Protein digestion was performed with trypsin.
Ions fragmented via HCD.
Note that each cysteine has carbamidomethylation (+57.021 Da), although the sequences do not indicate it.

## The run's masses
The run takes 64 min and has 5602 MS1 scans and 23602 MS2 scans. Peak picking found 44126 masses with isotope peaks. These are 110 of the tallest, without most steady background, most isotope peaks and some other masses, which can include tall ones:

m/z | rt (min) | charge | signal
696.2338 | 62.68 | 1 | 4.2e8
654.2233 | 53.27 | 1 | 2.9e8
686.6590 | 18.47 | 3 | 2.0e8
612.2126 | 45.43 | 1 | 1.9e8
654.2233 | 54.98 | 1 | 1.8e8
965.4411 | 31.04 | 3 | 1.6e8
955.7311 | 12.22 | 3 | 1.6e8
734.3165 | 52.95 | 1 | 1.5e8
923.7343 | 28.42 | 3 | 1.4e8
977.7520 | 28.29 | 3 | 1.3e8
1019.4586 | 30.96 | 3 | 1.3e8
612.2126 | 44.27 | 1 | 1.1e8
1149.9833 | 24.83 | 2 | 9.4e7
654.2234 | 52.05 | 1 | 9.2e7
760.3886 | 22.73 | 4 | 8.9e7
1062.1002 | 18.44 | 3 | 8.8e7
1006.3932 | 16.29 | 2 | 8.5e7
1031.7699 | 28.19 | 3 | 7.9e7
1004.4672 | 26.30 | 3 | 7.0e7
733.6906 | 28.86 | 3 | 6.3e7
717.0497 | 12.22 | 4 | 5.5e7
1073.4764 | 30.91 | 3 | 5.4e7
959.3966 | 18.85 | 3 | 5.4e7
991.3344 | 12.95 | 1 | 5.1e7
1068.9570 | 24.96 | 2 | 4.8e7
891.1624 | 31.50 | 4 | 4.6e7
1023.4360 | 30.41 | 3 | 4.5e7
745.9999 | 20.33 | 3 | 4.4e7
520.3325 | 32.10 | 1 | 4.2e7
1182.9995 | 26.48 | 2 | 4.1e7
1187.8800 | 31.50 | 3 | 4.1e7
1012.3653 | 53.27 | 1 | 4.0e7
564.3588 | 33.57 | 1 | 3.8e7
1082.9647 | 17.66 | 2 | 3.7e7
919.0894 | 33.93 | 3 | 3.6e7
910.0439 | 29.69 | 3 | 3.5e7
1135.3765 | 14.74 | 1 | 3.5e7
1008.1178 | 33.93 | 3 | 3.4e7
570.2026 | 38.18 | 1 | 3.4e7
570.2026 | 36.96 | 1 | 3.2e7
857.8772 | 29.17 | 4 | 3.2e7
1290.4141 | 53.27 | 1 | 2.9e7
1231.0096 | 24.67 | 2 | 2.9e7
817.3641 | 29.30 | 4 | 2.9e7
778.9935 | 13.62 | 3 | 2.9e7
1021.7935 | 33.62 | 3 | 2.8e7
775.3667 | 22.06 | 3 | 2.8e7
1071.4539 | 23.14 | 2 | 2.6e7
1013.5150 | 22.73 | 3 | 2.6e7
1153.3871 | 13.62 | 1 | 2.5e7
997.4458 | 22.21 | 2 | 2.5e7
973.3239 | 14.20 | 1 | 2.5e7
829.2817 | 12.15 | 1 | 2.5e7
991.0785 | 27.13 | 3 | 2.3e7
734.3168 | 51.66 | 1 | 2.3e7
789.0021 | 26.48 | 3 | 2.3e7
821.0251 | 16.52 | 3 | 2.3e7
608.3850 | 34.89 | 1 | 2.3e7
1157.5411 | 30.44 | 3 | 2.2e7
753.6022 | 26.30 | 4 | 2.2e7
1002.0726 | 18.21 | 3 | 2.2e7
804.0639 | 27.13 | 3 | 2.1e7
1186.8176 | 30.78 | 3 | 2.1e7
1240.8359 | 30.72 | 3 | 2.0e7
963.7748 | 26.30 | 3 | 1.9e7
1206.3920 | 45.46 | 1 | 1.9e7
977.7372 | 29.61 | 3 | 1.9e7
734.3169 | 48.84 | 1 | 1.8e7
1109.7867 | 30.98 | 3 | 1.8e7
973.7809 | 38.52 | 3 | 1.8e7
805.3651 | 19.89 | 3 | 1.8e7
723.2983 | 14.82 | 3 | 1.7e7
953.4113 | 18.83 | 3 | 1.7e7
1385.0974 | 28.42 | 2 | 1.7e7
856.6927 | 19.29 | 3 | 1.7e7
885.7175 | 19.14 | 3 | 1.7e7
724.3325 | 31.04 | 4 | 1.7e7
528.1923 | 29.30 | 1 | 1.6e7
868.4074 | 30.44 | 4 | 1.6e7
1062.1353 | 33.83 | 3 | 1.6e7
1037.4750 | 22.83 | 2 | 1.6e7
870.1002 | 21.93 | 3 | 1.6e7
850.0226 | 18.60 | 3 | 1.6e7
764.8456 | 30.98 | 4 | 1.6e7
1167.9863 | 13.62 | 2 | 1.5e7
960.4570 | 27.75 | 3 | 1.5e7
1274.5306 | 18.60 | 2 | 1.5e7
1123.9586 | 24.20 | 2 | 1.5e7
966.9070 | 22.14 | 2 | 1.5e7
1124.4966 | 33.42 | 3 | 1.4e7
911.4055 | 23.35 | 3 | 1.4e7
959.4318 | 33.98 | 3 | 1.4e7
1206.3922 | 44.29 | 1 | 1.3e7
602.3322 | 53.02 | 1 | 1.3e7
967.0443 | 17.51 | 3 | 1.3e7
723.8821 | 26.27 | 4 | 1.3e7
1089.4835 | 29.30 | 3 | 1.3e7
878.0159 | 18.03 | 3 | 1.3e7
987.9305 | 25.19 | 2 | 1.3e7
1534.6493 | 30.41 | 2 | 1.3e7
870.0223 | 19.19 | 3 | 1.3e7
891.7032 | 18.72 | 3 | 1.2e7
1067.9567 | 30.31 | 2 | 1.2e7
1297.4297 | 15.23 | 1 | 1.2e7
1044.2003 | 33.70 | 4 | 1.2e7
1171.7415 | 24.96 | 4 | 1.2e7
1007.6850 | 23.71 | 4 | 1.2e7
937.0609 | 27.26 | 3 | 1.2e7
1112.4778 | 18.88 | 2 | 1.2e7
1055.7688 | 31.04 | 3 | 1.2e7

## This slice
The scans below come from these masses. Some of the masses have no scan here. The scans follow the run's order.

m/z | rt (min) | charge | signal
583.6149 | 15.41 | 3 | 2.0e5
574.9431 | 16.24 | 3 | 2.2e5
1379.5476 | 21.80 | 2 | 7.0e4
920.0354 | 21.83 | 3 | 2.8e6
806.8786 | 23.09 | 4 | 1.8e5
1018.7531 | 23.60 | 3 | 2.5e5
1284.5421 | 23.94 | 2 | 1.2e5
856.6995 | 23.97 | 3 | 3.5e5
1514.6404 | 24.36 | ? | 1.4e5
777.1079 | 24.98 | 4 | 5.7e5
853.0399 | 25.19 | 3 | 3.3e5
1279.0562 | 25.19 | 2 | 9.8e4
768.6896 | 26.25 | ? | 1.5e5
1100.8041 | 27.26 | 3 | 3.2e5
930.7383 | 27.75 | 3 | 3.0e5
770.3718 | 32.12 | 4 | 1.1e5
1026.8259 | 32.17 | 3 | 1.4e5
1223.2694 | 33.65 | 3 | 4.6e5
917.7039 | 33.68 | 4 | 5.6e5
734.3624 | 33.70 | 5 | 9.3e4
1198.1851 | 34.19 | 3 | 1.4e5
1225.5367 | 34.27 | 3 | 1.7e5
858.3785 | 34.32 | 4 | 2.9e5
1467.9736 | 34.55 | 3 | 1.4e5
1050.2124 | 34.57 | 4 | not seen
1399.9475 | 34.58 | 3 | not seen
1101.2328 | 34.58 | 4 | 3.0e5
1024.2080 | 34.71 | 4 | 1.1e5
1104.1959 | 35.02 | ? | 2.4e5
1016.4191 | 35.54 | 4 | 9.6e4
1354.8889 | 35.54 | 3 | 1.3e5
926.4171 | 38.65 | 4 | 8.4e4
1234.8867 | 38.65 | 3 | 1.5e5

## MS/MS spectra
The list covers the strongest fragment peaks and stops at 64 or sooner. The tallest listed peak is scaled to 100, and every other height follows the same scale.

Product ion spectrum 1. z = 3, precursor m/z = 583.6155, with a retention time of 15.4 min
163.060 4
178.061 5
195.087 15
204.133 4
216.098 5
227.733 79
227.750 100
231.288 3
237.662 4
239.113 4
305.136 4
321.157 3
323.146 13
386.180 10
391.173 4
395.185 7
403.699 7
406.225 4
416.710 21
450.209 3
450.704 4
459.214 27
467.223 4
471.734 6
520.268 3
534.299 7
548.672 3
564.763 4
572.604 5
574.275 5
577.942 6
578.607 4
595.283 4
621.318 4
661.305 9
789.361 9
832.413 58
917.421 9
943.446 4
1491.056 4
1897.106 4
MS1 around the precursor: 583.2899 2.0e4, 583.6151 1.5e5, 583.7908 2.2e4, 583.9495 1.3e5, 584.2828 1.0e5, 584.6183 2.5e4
Matched peaks:
195.087 → b2+
204.133 → y2+
216.098 → int. SQ
305.136 → b3-H2O+
323.146 → b3+
386.180 → b8-H2O++
395.185 → b8++
406.225 → y4+
416.710 → y8++
450.209 → b9-H2O++
450.704 → b9-NH3++
459.214 → b9++
467.223 → int. PPGSQ
471.734 → y9-H2O++
520.268 → y5+
564.763 → b11++
574.275 → b6+
577.942 → parent-NH3+++
595.283 → int. PPGSQQ
621.318 → y6+
661.305 → b7+
789.361 → b8+
832.413 → y8+
917.421 → b9+
943.446 → y9-NH3+
Sequences that fit: {"GHQPPGSQQPNTNTTGK": "almost certain, 99%"}

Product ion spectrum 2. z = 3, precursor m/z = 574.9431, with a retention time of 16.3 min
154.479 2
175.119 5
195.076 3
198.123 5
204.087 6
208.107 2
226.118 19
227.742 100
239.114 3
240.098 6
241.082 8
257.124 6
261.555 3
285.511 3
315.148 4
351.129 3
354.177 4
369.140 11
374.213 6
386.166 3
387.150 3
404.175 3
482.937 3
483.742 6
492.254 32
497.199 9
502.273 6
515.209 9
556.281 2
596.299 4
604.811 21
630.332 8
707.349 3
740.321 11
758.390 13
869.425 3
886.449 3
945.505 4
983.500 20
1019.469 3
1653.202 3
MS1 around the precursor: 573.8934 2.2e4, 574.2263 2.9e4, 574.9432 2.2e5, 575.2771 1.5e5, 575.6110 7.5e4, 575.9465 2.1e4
Matched peaks:
175.119 → y1+
198.123 → int. QP-CO
226.118 → int. QP
241.082 → b2-H2O+
257.124 → int. QQ
354.177 → int. QQP
369.140 → b3-H2O+
374.213 → y3+
386.166 → int. EQQ
387.150 → b3+
483.742 → y8-NH3++
492.254 → y8++
497.199 → b4-H2O+
502.273 → y4+
515.209 → b4+
556.281 → y9++
596.299 → y10-NH3++
604.811 → y10++
630.332 → y5+
707.349 → int. PQPQQQ
740.321 → b6+
758.390 → y6+
869.425 → y7-NH3+
886.449 → y7+
983.500 → y8+
Sequences that fit: {"EEQQPQPQQQQAQR": "almost certain, 99%"}

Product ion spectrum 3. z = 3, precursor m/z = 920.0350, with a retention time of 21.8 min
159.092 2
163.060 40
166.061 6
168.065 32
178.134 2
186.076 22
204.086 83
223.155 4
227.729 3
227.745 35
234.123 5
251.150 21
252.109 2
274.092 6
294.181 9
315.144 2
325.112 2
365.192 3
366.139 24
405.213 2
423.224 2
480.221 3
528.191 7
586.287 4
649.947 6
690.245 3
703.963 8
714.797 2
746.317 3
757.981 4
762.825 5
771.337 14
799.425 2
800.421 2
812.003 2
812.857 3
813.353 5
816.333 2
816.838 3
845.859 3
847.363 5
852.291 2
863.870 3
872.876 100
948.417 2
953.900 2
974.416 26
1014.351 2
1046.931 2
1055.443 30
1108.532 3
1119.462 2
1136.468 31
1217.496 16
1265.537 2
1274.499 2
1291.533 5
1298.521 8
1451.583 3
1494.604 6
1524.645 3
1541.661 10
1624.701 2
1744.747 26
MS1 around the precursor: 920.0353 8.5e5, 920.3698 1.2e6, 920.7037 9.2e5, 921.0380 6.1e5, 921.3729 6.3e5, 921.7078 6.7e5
Matched peaks:
168.065 → HexNAc-2H2O oxonium
186.076 → HexNAc-H2O oxonium
204.086 → HexNAc oxonium
223.155 → a2+
251.150 → b2+
252.109 → int. HN
294.181 → y2+
365.192 → b3+
366.139 → HexHexNAc oxonium
405.213 → y3-H2O+
423.224 → y3+
480.221 → b4+
528.191 → Hex2HexNAc oxonium
586.287 → y4+
649.947 → Y2+++
703.963 → Y3+++
714.797 → y11++
746.317 → y5+
757.981 → Y4+++
771.337 → Y0++
812.003 → Y5+++
847.363 → y6+
872.876 → Y1++
948.417 → y7+
974.416 → Y2++
1055.443 → Y3++
1119.462 → b9+
1136.468 → Y4++
1217.496 → Y5++
1274.499 → y10-NH3+
1291.533 → y10+
1541.661 → Y0+
1744.747 → Y1+
Sequences that fit: {"LHNDNTTCYEFK plus an N-glycan near 1216 Da; its composition is open": "highly likely, 90%"}

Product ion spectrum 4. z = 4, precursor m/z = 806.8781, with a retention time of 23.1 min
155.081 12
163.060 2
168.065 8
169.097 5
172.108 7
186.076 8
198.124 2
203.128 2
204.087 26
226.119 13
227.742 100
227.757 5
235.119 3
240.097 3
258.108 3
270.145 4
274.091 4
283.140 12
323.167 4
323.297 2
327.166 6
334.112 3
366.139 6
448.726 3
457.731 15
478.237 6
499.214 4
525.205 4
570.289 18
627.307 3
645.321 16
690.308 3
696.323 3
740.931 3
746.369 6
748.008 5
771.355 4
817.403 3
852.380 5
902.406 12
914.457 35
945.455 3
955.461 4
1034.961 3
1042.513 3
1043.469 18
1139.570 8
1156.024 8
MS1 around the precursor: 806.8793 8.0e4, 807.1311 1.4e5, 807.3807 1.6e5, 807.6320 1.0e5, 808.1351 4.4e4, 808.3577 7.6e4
Matched peaks:
226.119 → int. GAP
270.145 → int. PAT
283.140 → int. PGQ
323.167 → y7++
327.166 → int. TPQ
448.726 → y10-H2O++
457.731 → y10++
499.214 → int. PGTAGD
525.205 → b7-H2O+
570.289 → y13++
627.307 → y7-H2O+
645.321 → y7+
746.369 → y8+
817.403 → y9+
902.406 → b20++
914.457 → y10+
1034.961 → b23-NH3++
1042.513 → y12+
1043.469 → b23++
1139.570 → y13+
1156.024 → b26++
Sequences that fit: {"GGGGGEQQQAGSGAPHTPQTPGQPGAPATPGTAGDK": "about even, 60%"}

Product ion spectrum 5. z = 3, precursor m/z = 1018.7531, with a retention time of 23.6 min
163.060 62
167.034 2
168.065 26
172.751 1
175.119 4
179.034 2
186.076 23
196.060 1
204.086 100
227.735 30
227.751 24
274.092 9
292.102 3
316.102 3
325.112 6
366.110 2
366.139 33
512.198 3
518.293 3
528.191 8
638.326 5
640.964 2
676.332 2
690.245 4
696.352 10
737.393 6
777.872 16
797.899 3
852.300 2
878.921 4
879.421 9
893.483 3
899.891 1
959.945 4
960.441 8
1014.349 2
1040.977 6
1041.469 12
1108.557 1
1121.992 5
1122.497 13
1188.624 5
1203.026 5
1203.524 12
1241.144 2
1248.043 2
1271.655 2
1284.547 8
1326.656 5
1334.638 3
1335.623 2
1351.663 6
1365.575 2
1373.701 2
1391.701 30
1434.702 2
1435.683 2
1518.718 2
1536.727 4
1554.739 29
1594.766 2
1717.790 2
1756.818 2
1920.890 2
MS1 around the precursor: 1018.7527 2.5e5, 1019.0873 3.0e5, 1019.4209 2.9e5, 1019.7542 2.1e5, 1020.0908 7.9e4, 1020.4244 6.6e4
Matched peaks:
168.065 → HexNAc-2H2O oxonium
175.119 → y1+
186.076 → HexNAc-H2O oxonium
204.086 → HexNAc oxonium
366.139 → HexHexNAc oxonium
528.191 → Hex2HexNAc oxonium
638.326 → y5+
676.332 → Y0++
737.393 → y6+
777.872 → Y1++
893.483 → y8+
960.441 → Y3++
1041.469 → Y4++
1122.497 → Y5++
1351.663 → Y0+
1554.739 → Y1+
Sequences that fit: {"ENNTGVVSQTFR, glycosylated (about 1703 Da of glycan, composition uncertain)": "highly likely, 90%"}

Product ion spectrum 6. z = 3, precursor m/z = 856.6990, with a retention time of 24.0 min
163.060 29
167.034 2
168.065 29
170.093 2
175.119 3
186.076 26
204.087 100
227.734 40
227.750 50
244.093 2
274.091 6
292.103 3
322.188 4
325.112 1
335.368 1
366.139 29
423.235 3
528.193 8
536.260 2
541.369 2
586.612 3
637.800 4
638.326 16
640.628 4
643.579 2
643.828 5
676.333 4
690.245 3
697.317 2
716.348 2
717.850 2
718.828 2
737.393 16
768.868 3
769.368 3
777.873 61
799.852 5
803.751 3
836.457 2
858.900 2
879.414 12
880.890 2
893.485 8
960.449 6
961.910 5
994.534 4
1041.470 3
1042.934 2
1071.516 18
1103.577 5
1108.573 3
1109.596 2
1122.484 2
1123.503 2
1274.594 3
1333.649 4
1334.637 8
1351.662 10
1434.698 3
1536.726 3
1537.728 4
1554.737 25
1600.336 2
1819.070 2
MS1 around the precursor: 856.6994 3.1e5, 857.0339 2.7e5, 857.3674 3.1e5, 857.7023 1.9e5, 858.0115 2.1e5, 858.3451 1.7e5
Matched peaks:
168.065 → HexNAc-2H2O oxonium
175.119 → y1+
186.076 → HexNAc-H2O oxonium
204.087 → HexNAc oxonium
244.093 → b2+
322.188 → y2+
366.139 → HexHexNAc oxonium
423.235 → y3+
528.193 → Hex2HexNAc oxonium
586.612 → Y2+++
638.326 → y5+
640.628 → Y3+++
676.333 → Y0++
697.317 → b7-NH3+
737.393 → y6+
777.873 → Y1++
836.457 → y7+
879.414 → Y2++
893.485 → y8+
994.534 → y9+
1041.470 → Y4++
1108.573 → y10+
1122.484 → Y5++
1351.662 → Y0+
1554.737 → Y1+
Sequences that fit: {"ENNTGVVSQTFR with an N-glycan of about 1216 Da, composition not settled": "highly likely, 90%"}

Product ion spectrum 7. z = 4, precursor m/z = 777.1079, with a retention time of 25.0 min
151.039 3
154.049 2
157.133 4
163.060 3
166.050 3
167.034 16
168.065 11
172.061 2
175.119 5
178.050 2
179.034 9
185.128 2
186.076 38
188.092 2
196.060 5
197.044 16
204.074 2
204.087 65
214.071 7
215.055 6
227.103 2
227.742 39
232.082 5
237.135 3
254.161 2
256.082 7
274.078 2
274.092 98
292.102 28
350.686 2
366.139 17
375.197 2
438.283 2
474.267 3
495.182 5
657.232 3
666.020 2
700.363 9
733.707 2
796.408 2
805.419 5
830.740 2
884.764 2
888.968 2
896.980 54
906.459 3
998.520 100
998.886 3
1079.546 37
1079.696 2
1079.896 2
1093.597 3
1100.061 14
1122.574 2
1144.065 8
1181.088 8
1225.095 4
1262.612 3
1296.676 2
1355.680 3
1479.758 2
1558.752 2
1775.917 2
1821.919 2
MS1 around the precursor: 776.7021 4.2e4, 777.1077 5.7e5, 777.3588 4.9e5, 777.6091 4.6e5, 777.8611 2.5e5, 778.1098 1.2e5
Matched peaks:
157.133 → a2+
168.065 → HexNAc-2H2O oxonium
175.119 → y1+
185.128 → b2+
186.076 → HexNAc-H2O oxonium
204.087 → HexNAc oxonium
227.103 → int. EP
254.161 → int. PR
274.092 → NeuAc-H2O oxonium
292.102 → NeuAc oxonium
350.686 → y6++
366.139 → HexHexNAc oxonium
375.197 → y3+
438.283 → b4+
474.267 → y4+
657.232 → HexHexNAcNeuAc oxonium
666.020 → Y1+++
700.363 → y6+
796.408 → y14-NH3++
896.980 → Y0++
998.520 → Y1++
1093.597 → b10+
1355.680 → y12+
Sequences that fit: {"ALPRPVTTQEPEVAER with O-linked sugar of composition HexNAc2Hex2NeuAc2 (+1312.455 Da) (unlocalised)": "highly likely, 90%"}

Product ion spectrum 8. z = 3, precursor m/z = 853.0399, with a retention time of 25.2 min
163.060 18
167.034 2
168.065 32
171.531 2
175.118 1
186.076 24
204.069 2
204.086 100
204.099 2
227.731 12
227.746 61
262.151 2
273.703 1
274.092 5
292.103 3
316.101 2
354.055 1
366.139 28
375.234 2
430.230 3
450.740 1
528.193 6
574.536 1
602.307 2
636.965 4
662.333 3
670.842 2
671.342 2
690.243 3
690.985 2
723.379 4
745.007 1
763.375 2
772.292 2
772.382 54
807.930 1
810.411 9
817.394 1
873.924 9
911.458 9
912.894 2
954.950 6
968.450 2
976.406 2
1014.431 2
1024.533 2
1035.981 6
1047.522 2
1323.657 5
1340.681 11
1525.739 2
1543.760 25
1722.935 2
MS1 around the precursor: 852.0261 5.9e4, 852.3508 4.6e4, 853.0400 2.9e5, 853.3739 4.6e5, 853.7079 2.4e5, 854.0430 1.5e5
Matched peaks:
168.065 → HexNAc-2H2O oxonium
175.118 → y1+
186.076 → HexNAc-H2O oxonium
204.086 → HexNAc oxonium
262.151 → y2+
366.139 → HexHexNAc oxonium
375.234 → y3+
430.230 → b4+
528.193 → Hex2HexNAc oxonium
636.965 → Y3+++
670.842 → Y0++
671.342 → Y0++ iso1
690.985 → Y4+++
723.379 → y6+
745.007 → Y5+++
772.382 → Y1++
810.411 → y7+
873.924 → Y2++
911.458 → y8+
954.950 → Y3++
1024.533 → y9+
1035.981 → Y4++
1340.681 → Y0+
1543.760 → Y1+
Sequences that fit: {"TTNLTSGQYLSR, glycosylated (about 1216 Da of glycan, composition uncertain)": "highly likely, 90%"}

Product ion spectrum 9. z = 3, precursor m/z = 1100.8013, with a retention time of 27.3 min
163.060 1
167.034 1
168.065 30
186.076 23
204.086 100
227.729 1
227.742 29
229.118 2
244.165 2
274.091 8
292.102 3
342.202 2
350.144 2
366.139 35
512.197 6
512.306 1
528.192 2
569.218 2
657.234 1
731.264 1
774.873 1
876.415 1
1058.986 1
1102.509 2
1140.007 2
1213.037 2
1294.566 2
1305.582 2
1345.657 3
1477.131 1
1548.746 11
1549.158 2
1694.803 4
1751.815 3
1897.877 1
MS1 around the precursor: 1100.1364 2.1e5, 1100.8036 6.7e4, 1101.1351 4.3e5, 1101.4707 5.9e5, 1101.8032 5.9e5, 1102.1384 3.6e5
Matched peaks:
168.065 → HexNAc-2H2O oxonium
186.076 → HexNAc-H2O oxonium
204.086 → HexNAc oxonium
229.118 → b2+
244.165 → y2+
274.091 → NeuAc-H2O oxonium
292.102 → NeuAc oxonium
342.202 → b3+
366.139 → HexHexNAc oxonium
512.306 → b5+
528.192 → Hex2HexNAc oxonium
657.234 → HexHexNAcNeuAc oxonium
774.873 → Y1++
876.415 → Y2++
1102.509 → b10+
1345.657 → Y0+
1548.746 → Y1+
1751.815 → Y2+
Sequences that fit: {"VELVAMNETDPK with an N-glycan of about 1955 Da, composition not settled": "highly likely, 90%"}

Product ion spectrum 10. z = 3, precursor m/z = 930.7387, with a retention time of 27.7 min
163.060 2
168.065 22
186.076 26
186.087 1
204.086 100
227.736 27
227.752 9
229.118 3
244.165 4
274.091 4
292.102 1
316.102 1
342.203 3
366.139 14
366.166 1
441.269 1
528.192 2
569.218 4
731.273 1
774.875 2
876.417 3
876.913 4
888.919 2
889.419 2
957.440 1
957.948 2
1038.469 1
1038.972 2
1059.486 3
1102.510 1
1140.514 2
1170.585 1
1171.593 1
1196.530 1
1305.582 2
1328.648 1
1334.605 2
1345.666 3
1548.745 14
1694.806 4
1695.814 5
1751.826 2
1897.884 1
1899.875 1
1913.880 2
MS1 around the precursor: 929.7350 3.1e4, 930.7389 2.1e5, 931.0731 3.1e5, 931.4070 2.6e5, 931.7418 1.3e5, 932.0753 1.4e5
Matched peaks:
168.065 → HexNAc-2H2O oxonium
186.076 → HexNAc-H2O oxonium
204.086 → HexNAc oxonium
229.118 → b2+
244.165 → y2+
342.203 → b3+
366.139 → HexHexNAc oxonium
441.269 → b4+
528.192 → Hex2HexNAc oxonium
774.875 → Y1++
876.417 → Y2++
876.913 → Y2++ iso1
957.440 → Y3++
957.948 → Y3++ iso1
1038.469 → Y4++
1038.972 → Y4++ iso1
1102.510 → b10+
1345.666 → Y0+
1548.745 → Y1+
1694.806 → Y1+Fuc+
1695.814 → Y1+Fuc+ iso1
1751.826 → Y2+
1897.884 → Y2+Fuc+
1913.880 → Y3+
Sequences that fit: {"VELVAMNETDPK, glycosylated (about 1445 Da of glycan, composition uncertain)": "highly likely, 90%"}

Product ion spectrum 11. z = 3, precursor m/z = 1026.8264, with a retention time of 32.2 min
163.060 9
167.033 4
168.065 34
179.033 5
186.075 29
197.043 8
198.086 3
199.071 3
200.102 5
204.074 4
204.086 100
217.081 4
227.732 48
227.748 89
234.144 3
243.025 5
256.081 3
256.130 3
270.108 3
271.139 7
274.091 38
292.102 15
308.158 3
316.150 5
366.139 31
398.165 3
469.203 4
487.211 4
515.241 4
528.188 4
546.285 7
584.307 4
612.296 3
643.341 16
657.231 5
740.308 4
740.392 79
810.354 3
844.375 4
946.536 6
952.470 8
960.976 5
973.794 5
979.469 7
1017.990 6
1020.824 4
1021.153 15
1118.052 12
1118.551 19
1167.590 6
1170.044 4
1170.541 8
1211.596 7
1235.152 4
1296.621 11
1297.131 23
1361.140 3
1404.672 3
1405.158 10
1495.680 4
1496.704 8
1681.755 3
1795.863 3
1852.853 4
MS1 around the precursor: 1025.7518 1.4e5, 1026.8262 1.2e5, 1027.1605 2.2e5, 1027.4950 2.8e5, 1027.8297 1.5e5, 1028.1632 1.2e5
Matched peaks:
234.144 → y2+
271.139 → b3+
316.150 → int. SLD
469.203 → b5-H2O+
487.211 → b5+
546.285 → y5+
584.307 → y11++
643.341 → y6+
740.392 → y7+
844.375 → b9+
952.470 → y9+
979.469 → y27+++
1017.990 → y18++
1020.824 → parent-H2O+++
1021.153 → parent-NH3+++
1118.052 → y20++
1118.551 → y20++ iso1
1167.590 → y11+
1170.044 → b22++
1170.541 → b22++ iso1
1296.621 → y24++
1297.131 → y24++ iso1
1361.140 → y25++
1404.672 → y26++
1495.680 → y28-NH3++
Sequences that fit: {"AAQSEGNSVSLDFQNSYISKPDPPPSQSK": "highly likely, 90%"}

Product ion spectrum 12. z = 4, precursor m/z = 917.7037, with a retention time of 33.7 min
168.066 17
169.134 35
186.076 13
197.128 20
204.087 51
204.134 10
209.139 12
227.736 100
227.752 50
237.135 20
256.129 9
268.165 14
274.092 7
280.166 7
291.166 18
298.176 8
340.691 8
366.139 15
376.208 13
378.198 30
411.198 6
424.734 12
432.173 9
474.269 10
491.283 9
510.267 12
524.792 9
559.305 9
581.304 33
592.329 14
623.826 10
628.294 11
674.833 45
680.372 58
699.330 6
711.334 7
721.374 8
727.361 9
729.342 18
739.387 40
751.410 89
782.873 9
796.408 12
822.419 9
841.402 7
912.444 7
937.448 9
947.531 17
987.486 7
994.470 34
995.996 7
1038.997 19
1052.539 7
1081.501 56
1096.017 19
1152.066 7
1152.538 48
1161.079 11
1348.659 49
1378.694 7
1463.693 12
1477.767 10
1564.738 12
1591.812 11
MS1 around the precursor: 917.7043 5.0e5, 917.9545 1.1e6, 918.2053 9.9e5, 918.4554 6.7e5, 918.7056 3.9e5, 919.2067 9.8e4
Matched peaks:
169.134 → int. PV-CO
197.128 → int. PV
204.134 → y2+
209.139 → a2+
237.135 → b2+
256.129 → int. PAS
268.165 → int. VAP
280.166 → int. PVT-H2O
291.166 → y3+
298.176 → int. PVT
340.691 → b7++
376.208 → b8++
378.198 → y4+
411.198 → b4+
424.734 → b9++
432.173 → int. TSEN
474.269 → b10++
491.283 → y5+
510.267 → b5+
524.792 → b11++
559.305 → b12-H2O++
581.304 → b6+
592.329 → y6+
623.826 → b13-H2O++
628.294 → int. PVTSEN
674.833 → y14++
680.372 → b7+
721.374 → y7+
739.387 → b15++
751.410 → b8+
782.873 → y16++
796.408 → b16++
822.419 → y8+
937.448 → y9+
947.531 → b10+
987.486 → b21-NH3++
994.470 → y10+
995.996 → b21++
1038.997 → y22++
1052.539 → b22++
1081.501 → y11+
1096.017 → y23++
1152.066 → b24-NH3++
1152.538 → y12+
1348.659 → y14+
1378.694 → b14+
1463.693 → y15+
1477.767 → b15+
1564.738 → y16+
1591.812 → b16+
Sequences that fit: {"HVSSVAVAPVTSENVNPASSGITDPVASGDTETLSSGK": "almost certain, 99%"}

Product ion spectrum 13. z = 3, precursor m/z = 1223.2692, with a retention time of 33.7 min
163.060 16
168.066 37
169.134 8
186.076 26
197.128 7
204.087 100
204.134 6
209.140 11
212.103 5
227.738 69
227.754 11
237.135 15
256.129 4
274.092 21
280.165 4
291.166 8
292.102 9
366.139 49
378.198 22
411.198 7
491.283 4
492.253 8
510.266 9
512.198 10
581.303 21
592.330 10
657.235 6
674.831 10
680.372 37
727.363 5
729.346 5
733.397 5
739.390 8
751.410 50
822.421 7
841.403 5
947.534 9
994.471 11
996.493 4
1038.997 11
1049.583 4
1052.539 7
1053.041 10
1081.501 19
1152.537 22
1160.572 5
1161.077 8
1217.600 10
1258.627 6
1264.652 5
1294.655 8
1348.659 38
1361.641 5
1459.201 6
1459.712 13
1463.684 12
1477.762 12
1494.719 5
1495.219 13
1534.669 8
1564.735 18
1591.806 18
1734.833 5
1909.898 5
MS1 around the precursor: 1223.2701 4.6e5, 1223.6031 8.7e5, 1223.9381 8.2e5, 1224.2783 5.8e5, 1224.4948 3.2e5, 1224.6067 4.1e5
The same neutral mass as scan 12, in a different charge state and at about the same time. The peaks in common include scan 12's y10+, y11+, y12+, y14+, y14++, y15+, y16+ and y22++.
Matched peaks:
169.134 → int. PV-CO
197.128 → int. PV
204.134 → y2+
209.140 → a2+
212.103 → int. NP
237.135 → b2+
256.129 → int. PAS
291.166 → y3+
378.198 → y4+
411.198 → b4+
491.283 → y5+
492.253 → b5-H2O+
510.266 → b5+
581.303 → b6+
592.330 → y6+
674.831 → y14++
680.372 → b7+
733.397 → b8-H2O+
739.390 → b15++
751.410 → b8+
822.421 → y8+
947.534 → b10+
994.471 → y10+
1038.997 → y22++
1052.539 → b22++
1053.041 → b22++ iso1
1081.501 → y11+
1152.537 → y12+
1160.572 → b24++
1161.077 → b24++ iso1
1217.600 → parent-NH3+++
1258.627 → b26++
1264.652 → b13+
1348.659 → y14+
1459.201 → y30++
1459.712 → y30++ iso1
1463.684 → y15+
1477.762 → b15+
1494.719 → y31++
1495.219 → y31++ iso1
1564.735 → y16+
1591.806 → b16+
1734.833 → y18+
Sequences that fit: {"HVSSVAVAPVTSENVNPASSGITDPVASGDTETLSSGK": "almost certain, 99%"}

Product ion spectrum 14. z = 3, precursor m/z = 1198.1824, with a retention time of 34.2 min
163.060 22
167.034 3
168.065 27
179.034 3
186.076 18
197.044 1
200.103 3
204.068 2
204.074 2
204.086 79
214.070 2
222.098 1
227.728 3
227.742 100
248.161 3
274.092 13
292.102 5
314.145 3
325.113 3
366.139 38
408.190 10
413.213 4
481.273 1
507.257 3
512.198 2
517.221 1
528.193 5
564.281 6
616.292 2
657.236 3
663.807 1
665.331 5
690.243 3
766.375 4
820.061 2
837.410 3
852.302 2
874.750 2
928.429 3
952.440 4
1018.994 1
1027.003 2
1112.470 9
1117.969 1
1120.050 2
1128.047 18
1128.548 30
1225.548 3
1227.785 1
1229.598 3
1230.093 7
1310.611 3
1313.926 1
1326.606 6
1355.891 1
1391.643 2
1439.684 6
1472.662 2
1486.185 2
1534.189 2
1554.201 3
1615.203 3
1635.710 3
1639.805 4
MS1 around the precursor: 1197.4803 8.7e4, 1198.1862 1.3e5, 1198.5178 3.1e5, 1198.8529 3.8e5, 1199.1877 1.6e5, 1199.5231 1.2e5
Matched peaks:
168.065 → HexNAc-2H2O oxonium
186.076 → HexNAc-H2O oxonium
200.103 → b2+
204.086 → HexNAc oxonium
248.161 → y2+
314.145 → b3+
366.139 → HexHexNAc oxonium
408.190 → y3+
413.213 → b4+
507.257 → y4+
528.193 → Hex2HexNAc oxonium
564.281 → y5+
663.807 → y12++
665.331 → y6+
766.375 → y7+
820.061 → Y2+++
837.410 → y8+
952.440 → y9+
1112.470 → y10+
1128.047 → Y1++
1128.548 → Y1++ iso1
1225.548 → y11+
1229.598 → Y2++
1230.093 → Y2++ iso1
1310.611 → Y3++
1326.606 → y12+
1391.643 → Y4++
1439.684 → y13+
1472.662 → Y5++
1639.805 → y15+
Sequences that fit: {"AQNVSILTLCDATTGVCTK, glycosylated (about 1541 Da of glycan, composition uncertain)": "highly likely, 90%"}

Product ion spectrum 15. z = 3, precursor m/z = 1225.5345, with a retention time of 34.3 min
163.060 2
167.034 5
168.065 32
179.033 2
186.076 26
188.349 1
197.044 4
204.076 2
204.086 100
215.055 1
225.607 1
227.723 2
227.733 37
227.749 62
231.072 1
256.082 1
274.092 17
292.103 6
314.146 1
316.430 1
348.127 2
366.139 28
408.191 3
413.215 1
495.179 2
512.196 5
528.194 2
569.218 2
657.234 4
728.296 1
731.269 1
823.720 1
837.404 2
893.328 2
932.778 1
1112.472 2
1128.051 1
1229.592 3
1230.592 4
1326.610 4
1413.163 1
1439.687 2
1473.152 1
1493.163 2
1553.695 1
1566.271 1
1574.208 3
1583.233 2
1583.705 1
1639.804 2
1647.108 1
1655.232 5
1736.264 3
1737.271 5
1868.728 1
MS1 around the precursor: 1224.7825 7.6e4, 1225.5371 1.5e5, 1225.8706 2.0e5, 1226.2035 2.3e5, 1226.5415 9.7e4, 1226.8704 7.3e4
Matched peaks:
168.065 → HexNAc-2H2O oxonium
186.076 → HexNAc-H2O oxonium
204.086 → HexNAc oxonium
314.146 → b3+
366.139 → HexHexNAc oxonium
408.191 → y3+
413.215 → b4+
528.194 → Hex2HexNAc oxonium
1112.472 → y10+
1128.051 → Y1++
1229.592 → Y2++
1326.610 → y12+
1439.687 → y13+
1639.804 → y15+
Sequences that fit: {"AQNVSILTLCDATTGVCTK, glycosylated (about 1623 Da of glycan, composition uncertain)": "highly likely, 90%"}

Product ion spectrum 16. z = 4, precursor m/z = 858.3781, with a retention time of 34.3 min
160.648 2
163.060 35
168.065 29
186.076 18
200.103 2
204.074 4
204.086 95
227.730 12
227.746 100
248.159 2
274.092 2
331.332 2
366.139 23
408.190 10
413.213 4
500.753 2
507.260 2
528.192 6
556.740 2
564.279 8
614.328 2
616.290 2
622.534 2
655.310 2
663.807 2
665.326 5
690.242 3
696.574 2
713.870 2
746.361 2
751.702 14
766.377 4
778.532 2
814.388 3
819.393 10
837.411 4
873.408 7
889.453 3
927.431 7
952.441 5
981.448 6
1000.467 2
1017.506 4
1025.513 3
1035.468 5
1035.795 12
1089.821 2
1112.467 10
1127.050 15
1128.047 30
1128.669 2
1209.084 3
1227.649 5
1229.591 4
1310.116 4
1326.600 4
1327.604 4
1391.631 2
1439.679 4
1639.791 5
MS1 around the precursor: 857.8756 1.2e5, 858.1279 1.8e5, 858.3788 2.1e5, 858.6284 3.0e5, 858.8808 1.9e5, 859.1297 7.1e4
Matched peaks:
168.065 → HexNAc-2H2O oxonium
186.076 → HexNAc-H2O oxonium
200.103 → b2+
204.086 → HexNAc oxonium
248.159 → y2+
366.139 → HexHexNAc oxonium
408.190 → y3+
413.213 → b4+
507.260 → y4+
528.192 → Hex2HexNAc oxonium
556.740 → y10++
564.279 → y5+
663.807 → y12++
665.326 → y6+
766.377 → y7+
819.393 → y8-H2O+
837.411 → y8+
952.441 → y9+
1112.467 → y10+
1128.047 → Y1++
1229.591 → Y2++
1326.600 → y12+
1327.604 → y12+ iso1
1391.631 → Y4++
1439.679 → y13+
1639.791 → y15+
Sequences that fit: {"AQN(+1378.48)VSILTLCDATTGVCTK": "highly likely, 90%"}

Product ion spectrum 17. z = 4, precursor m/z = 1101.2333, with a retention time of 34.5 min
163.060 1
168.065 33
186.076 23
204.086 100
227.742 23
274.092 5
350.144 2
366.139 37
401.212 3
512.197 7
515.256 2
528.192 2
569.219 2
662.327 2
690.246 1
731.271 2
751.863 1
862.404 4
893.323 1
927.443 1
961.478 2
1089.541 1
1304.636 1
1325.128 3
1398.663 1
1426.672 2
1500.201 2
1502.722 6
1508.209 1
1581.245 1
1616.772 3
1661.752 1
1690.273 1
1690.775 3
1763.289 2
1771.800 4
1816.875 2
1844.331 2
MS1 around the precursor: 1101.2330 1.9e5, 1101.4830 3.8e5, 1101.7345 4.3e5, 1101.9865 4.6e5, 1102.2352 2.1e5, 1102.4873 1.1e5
Matched peaks:
168.065 → HexNAc-2H2O oxonium
186.076 → HexNAc-H2O oxonium
204.086 → HexNAc oxonium
366.139 → HexHexNAc oxonium
401.212 → y3+
512.197 → HexHexNAcFuc oxonium
515.256 → y4+
528.192 → Hex2HexNAc oxonium
662.327 → y5+
751.863 → y13++
862.404 → y7+
927.443 → b9-NH3+
961.478 → y8+
1089.541 → y9+
1304.636 → y11+
1325.128 → Y1++
1426.672 → Y2++
1502.722 → y13+
1616.772 → y14+
1816.875 → y16+
Sequences that fit: {"SDVLNTSLNPTSQQVAEFNPER with an N-glycan of about 1956 Da, composition not settled": "highly likely, 90%"}

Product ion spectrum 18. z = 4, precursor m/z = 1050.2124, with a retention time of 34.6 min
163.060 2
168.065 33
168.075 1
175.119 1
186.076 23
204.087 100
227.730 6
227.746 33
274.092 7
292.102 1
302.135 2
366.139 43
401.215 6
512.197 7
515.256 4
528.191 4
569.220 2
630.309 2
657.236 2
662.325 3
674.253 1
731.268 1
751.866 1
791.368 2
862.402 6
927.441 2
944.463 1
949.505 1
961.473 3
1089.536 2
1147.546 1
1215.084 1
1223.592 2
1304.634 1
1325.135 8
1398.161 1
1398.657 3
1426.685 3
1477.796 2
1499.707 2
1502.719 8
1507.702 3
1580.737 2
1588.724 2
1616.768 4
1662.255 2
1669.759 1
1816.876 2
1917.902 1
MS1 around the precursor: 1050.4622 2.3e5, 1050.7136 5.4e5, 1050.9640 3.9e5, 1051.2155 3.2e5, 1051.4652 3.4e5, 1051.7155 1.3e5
Matched peaks:
168.065 → HexNAc-2H2O oxonium
175.119 → y1+
186.076 → HexNAc-H2O oxonium
204.087 → HexNAc oxonium
274.092 → NeuAc-H2O oxonium
292.102 → NeuAc oxonium
302.135 → b3+
366.139 → HexHexNAc oxonium
401.215 → y3+
515.256 → y4+
528.191 → Hex2HexNAc oxonium
630.309 → b6+
657.236 → HexHexNAcNeuAc oxonium
662.325 → y5+
751.866 → y13++
791.368 → y6+
862.402 → y7+
927.441 → b9-NH3+
944.463 → b9+
961.473 → y8+
1089.536 → y9+
1223.592 → Y0++
1304.634 → y11+
1325.135 → Y1++
1426.685 → Y2++
1502.719 → y13+
1507.702 → Y3++
1588.724 → Y4++
1616.768 → y14+
1669.759 → Y5++
1816.876 → y16+
Sequences that fit: {"SDVLNTSLNPTSQQVAEFNPER carrying about 1752 Da of N-glycan of unsettled composition": "highly likely, 90%"}

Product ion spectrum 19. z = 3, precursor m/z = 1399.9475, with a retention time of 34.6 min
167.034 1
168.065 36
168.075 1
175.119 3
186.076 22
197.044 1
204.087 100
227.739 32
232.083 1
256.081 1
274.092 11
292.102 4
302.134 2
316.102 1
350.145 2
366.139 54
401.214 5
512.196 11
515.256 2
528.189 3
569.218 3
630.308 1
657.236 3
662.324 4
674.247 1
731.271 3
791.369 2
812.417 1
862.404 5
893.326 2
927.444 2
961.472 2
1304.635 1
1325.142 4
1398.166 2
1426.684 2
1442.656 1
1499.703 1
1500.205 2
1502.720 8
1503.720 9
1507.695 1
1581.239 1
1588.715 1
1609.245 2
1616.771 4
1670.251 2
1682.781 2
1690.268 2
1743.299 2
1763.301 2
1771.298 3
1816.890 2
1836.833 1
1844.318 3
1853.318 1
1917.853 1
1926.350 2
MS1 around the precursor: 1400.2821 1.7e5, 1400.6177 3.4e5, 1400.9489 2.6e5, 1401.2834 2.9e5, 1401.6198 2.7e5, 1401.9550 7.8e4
Matched peaks:
168.065 → HexNAc-2H2O oxonium
175.119 → y1+
186.076 → HexNAc-H2O oxonium
204.087 → HexNAc oxonium
274.092 → NeuAc-H2O oxonium
292.102 → NeuAc oxonium
302.134 → b3+
366.139 → HexHexNAc oxonium
401.214 → y3+
515.256 → y4+
528.189 → Hex2HexNAc oxonium
630.308 → b6+
657.236 → HexHexNAcNeuAc oxonium
662.324 → y5+
791.369 → y6+
812.417 → b8-H2O+
862.404 → y7+
927.444 → b9-NH3+
961.472 → y8+
1325.142 → Y1++
1426.684 → Y2++
1502.720 → y13+
1503.720 → y13+ iso1
1507.695 → Y3++
1588.715 → Y4++
1616.771 → y14+
1816.890 → y16+
Sequences that fit: {"SDVLNTSLNPTSQQVAEFNPER with an N-glycan of about 1752 Da, composition not settled": "highly likely, 90%"}

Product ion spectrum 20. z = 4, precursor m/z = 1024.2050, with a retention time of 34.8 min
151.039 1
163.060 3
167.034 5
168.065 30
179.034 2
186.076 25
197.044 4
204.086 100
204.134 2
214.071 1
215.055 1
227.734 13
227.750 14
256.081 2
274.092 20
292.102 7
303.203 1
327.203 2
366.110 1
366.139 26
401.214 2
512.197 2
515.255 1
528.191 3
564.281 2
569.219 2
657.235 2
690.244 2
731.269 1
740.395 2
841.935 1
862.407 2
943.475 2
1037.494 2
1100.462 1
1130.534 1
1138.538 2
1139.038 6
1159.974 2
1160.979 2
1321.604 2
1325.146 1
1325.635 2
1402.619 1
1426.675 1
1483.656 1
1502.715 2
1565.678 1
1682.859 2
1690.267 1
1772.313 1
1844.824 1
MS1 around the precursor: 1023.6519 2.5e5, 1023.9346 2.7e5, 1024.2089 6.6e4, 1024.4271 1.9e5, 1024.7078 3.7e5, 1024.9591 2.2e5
Matched peaks: none made
Sequences that fit: unassigned

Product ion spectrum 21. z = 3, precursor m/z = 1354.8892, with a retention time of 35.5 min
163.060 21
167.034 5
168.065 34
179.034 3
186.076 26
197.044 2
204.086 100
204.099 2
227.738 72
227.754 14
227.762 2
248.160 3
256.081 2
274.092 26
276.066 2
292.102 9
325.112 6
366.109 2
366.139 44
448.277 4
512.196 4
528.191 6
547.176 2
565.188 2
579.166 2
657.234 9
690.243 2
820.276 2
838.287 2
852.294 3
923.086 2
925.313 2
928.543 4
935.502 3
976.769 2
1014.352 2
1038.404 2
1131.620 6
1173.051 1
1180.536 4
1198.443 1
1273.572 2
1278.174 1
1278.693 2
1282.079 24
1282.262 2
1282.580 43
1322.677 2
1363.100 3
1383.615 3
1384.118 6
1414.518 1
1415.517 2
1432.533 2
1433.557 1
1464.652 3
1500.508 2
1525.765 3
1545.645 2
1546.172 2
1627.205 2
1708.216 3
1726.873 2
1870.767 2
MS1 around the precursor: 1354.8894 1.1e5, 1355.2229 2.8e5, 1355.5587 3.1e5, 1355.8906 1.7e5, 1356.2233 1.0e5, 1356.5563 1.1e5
Matched peaks:
168.065 → HexNAc-2H2O oxonium
186.076 → HexNAc-H2O oxonium
204.086 → HexNAc oxonium
248.160 → y2+
276.066 → int. DC
366.139 → HexHexNAc oxonium
448.277 → y4+
528.191 → Hex2HexNAc oxonium
579.166 → b5+
820.276 → b8-H2O+
838.287 → b8+
925.313 → b9+
928.543 → y9+
976.769 → Y3+++
1038.404 → b10+
1180.536 → Y0++
1198.443 → b11+
1282.079 → Y1++
1282.580 → Y1++ iso1
1322.677 → y12+
1383.615 → Y2++
1384.118 → Y2++ iso1
1414.518 → b13-H2O+
1415.517 → b13-H2O+ iso1
1432.533 → b13+
1464.652 → Y3++
Sequences that fit: {"TDCDSSTASLCSFPVANVSLTK with an N-glycan of about 1703 Da, composition not settled": "highly likely, 90%"}

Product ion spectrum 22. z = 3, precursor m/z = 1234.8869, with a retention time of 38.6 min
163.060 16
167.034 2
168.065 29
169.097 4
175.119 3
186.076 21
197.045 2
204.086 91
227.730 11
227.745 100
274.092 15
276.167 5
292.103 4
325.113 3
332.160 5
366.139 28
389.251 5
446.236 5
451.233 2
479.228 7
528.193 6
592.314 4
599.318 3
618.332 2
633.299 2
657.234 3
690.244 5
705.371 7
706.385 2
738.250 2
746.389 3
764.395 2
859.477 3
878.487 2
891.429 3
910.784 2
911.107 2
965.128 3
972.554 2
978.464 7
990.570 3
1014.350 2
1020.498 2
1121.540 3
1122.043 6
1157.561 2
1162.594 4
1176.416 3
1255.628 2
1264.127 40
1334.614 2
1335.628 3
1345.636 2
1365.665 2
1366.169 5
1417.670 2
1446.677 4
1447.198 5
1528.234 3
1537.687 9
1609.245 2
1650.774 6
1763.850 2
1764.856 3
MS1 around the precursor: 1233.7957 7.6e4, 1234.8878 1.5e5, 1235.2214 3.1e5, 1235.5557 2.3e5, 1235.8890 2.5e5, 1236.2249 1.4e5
Matched peaks:
168.065 → HexNAc-2H2O oxonium
169.097 → int. AP
175.119 → y1+
186.076 → HexNAc-H2O oxonium
204.086 → HexNAc oxonium
276.167 → y2+
332.160 → int. PAY
366.139 → HexHexNAc oxonium
389.251 → y3+
479.228 → int. PAYF
528.193 → Hex2HexNAc oxonium
592.314 → int. PAYFI
599.318 → b6-H2O+
705.371 → y6+
746.389 → b7-H2O+
764.395 → b7+
859.477 → b8-H2O+
891.429 → y8+
910.784 → Y2+++
972.554 → b9-H2O+
978.464 → y9+
990.570 → b9+
1162.594 → Y0++
1264.127 → Y1++
1334.614 → y13+
1335.628 → y13+ iso1
1365.665 → Y2++
1366.169 → Y2++ iso1
Sequences that fit: {"ITAPAYFILGGNQSGEGCVITR carrying about 1378 Da of N-glycan of unsettled composition": "highly likely, 90%"}

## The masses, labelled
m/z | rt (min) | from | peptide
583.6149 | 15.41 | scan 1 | GHQPPGSQQPNTNTTGK
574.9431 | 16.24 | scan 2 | EEQQPQPQQQQAQR
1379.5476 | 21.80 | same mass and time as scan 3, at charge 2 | LHNDNTTCYEFK with an N-glycan of about 1216 Da, composition not settled
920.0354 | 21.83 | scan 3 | LHNDNTTCYEFK carrying about 1216 Da of N-glycan of unsettled composition
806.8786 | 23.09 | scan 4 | GGGGGEQQQAGSGAPHTPQTPGQPGAPATPGTAGDK (uncertain)
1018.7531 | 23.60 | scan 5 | ENNTGVVSQTFR carrying about 1703 Da of N-glycan of unsettled composition
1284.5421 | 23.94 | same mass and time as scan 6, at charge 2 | ENNTGVVSQTFR plus an N-glycan near 1216 Da; its composition is open
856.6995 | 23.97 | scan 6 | ENNTGVVSQTFR carrying about 1216 Da of N-glycan of unsettled composition
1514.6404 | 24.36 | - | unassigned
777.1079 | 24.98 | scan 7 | ALPRPVTTQEPEVAER plus O-linked sugar of composition HexNAc2Hex2NeuAc2 (+1312.455 Da), site not determined
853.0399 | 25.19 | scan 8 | TTNLTSGQYLSR carrying about 1216 Da of N-glycan of unsettled composition
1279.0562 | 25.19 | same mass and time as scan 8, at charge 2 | TTNLTSGQYLSR, glycosylated (about 1216 Da of glycan, composition uncertain)
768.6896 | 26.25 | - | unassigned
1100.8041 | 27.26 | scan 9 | VELVAMNETDPK plus an N-glycan near 1955 Da; its composition is open
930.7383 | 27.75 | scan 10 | VELVAMNETDPK carrying about 1445 Da of N-glycan of unsettled composition
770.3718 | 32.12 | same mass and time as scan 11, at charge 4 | AAQSEGNSVSLDFQNSYISKPDPPPSQSK
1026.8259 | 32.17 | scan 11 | AAQSEGNSVSLDFQNSYISKPDPPPSQSK
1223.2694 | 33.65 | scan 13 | HVSSVAVAPVTSENVNPASSGITDPVASGDTETLSSGK
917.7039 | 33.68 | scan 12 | HVSSVAVAPVTSENVNPASSGITDPVASGDTETLSSGK
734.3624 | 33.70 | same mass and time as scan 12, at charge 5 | HVSSVAVAPVTSENVNPASSGITDPVASGDTETLSSGK
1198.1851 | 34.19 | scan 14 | AQNVSILTLCDATTGVCTK plus an N-glycan near 1541 Da; its composition is open
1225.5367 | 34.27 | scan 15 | AQNVSILTLCDATTGVCTK, glycosylated (about 1623 Da of glycan, composition uncertain)
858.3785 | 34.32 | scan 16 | AQN(+1378.48)VSILTLCDATTGVCTK
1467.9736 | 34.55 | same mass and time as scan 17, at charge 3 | SDVLNTSLNPTSQQVAEFNPER with an N-glycan of about 1956 Da, composition not settled
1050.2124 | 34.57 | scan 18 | SDVLNTSLNPTSQQVAEFNPER carrying about 1752 Da of N-glycan of unsettled composition
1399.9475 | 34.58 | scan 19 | SDVLNTSLNPTSQQVAEFNPER carrying about 1752 Da of N-glycan of unsettled composition
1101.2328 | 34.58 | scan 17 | SDVLNTSLNPTSQQVAEFNPER, glycosylated (about 1956 Da of glycan, composition uncertain)
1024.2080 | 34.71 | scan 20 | unassigned
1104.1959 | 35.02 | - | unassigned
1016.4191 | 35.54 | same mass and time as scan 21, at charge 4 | TDCDSSTASLCSFPVANVSLTK carrying about 1703 Da of N-glycan of unsettled composition
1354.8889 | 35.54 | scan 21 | TDCDSSTASLCSFPVANVSLTK plus an N-glycan near 1703 Da; its composition is open
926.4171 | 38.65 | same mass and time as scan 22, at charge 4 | ITAPAYFILGGNQSGEGCVITR, glycosylated (about 1378 Da of glycan, composition uncertain)
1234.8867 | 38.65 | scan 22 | ITAPAYFILGGNQSGEGCVITR with an N-glycan of about 1378 Da, composition not settled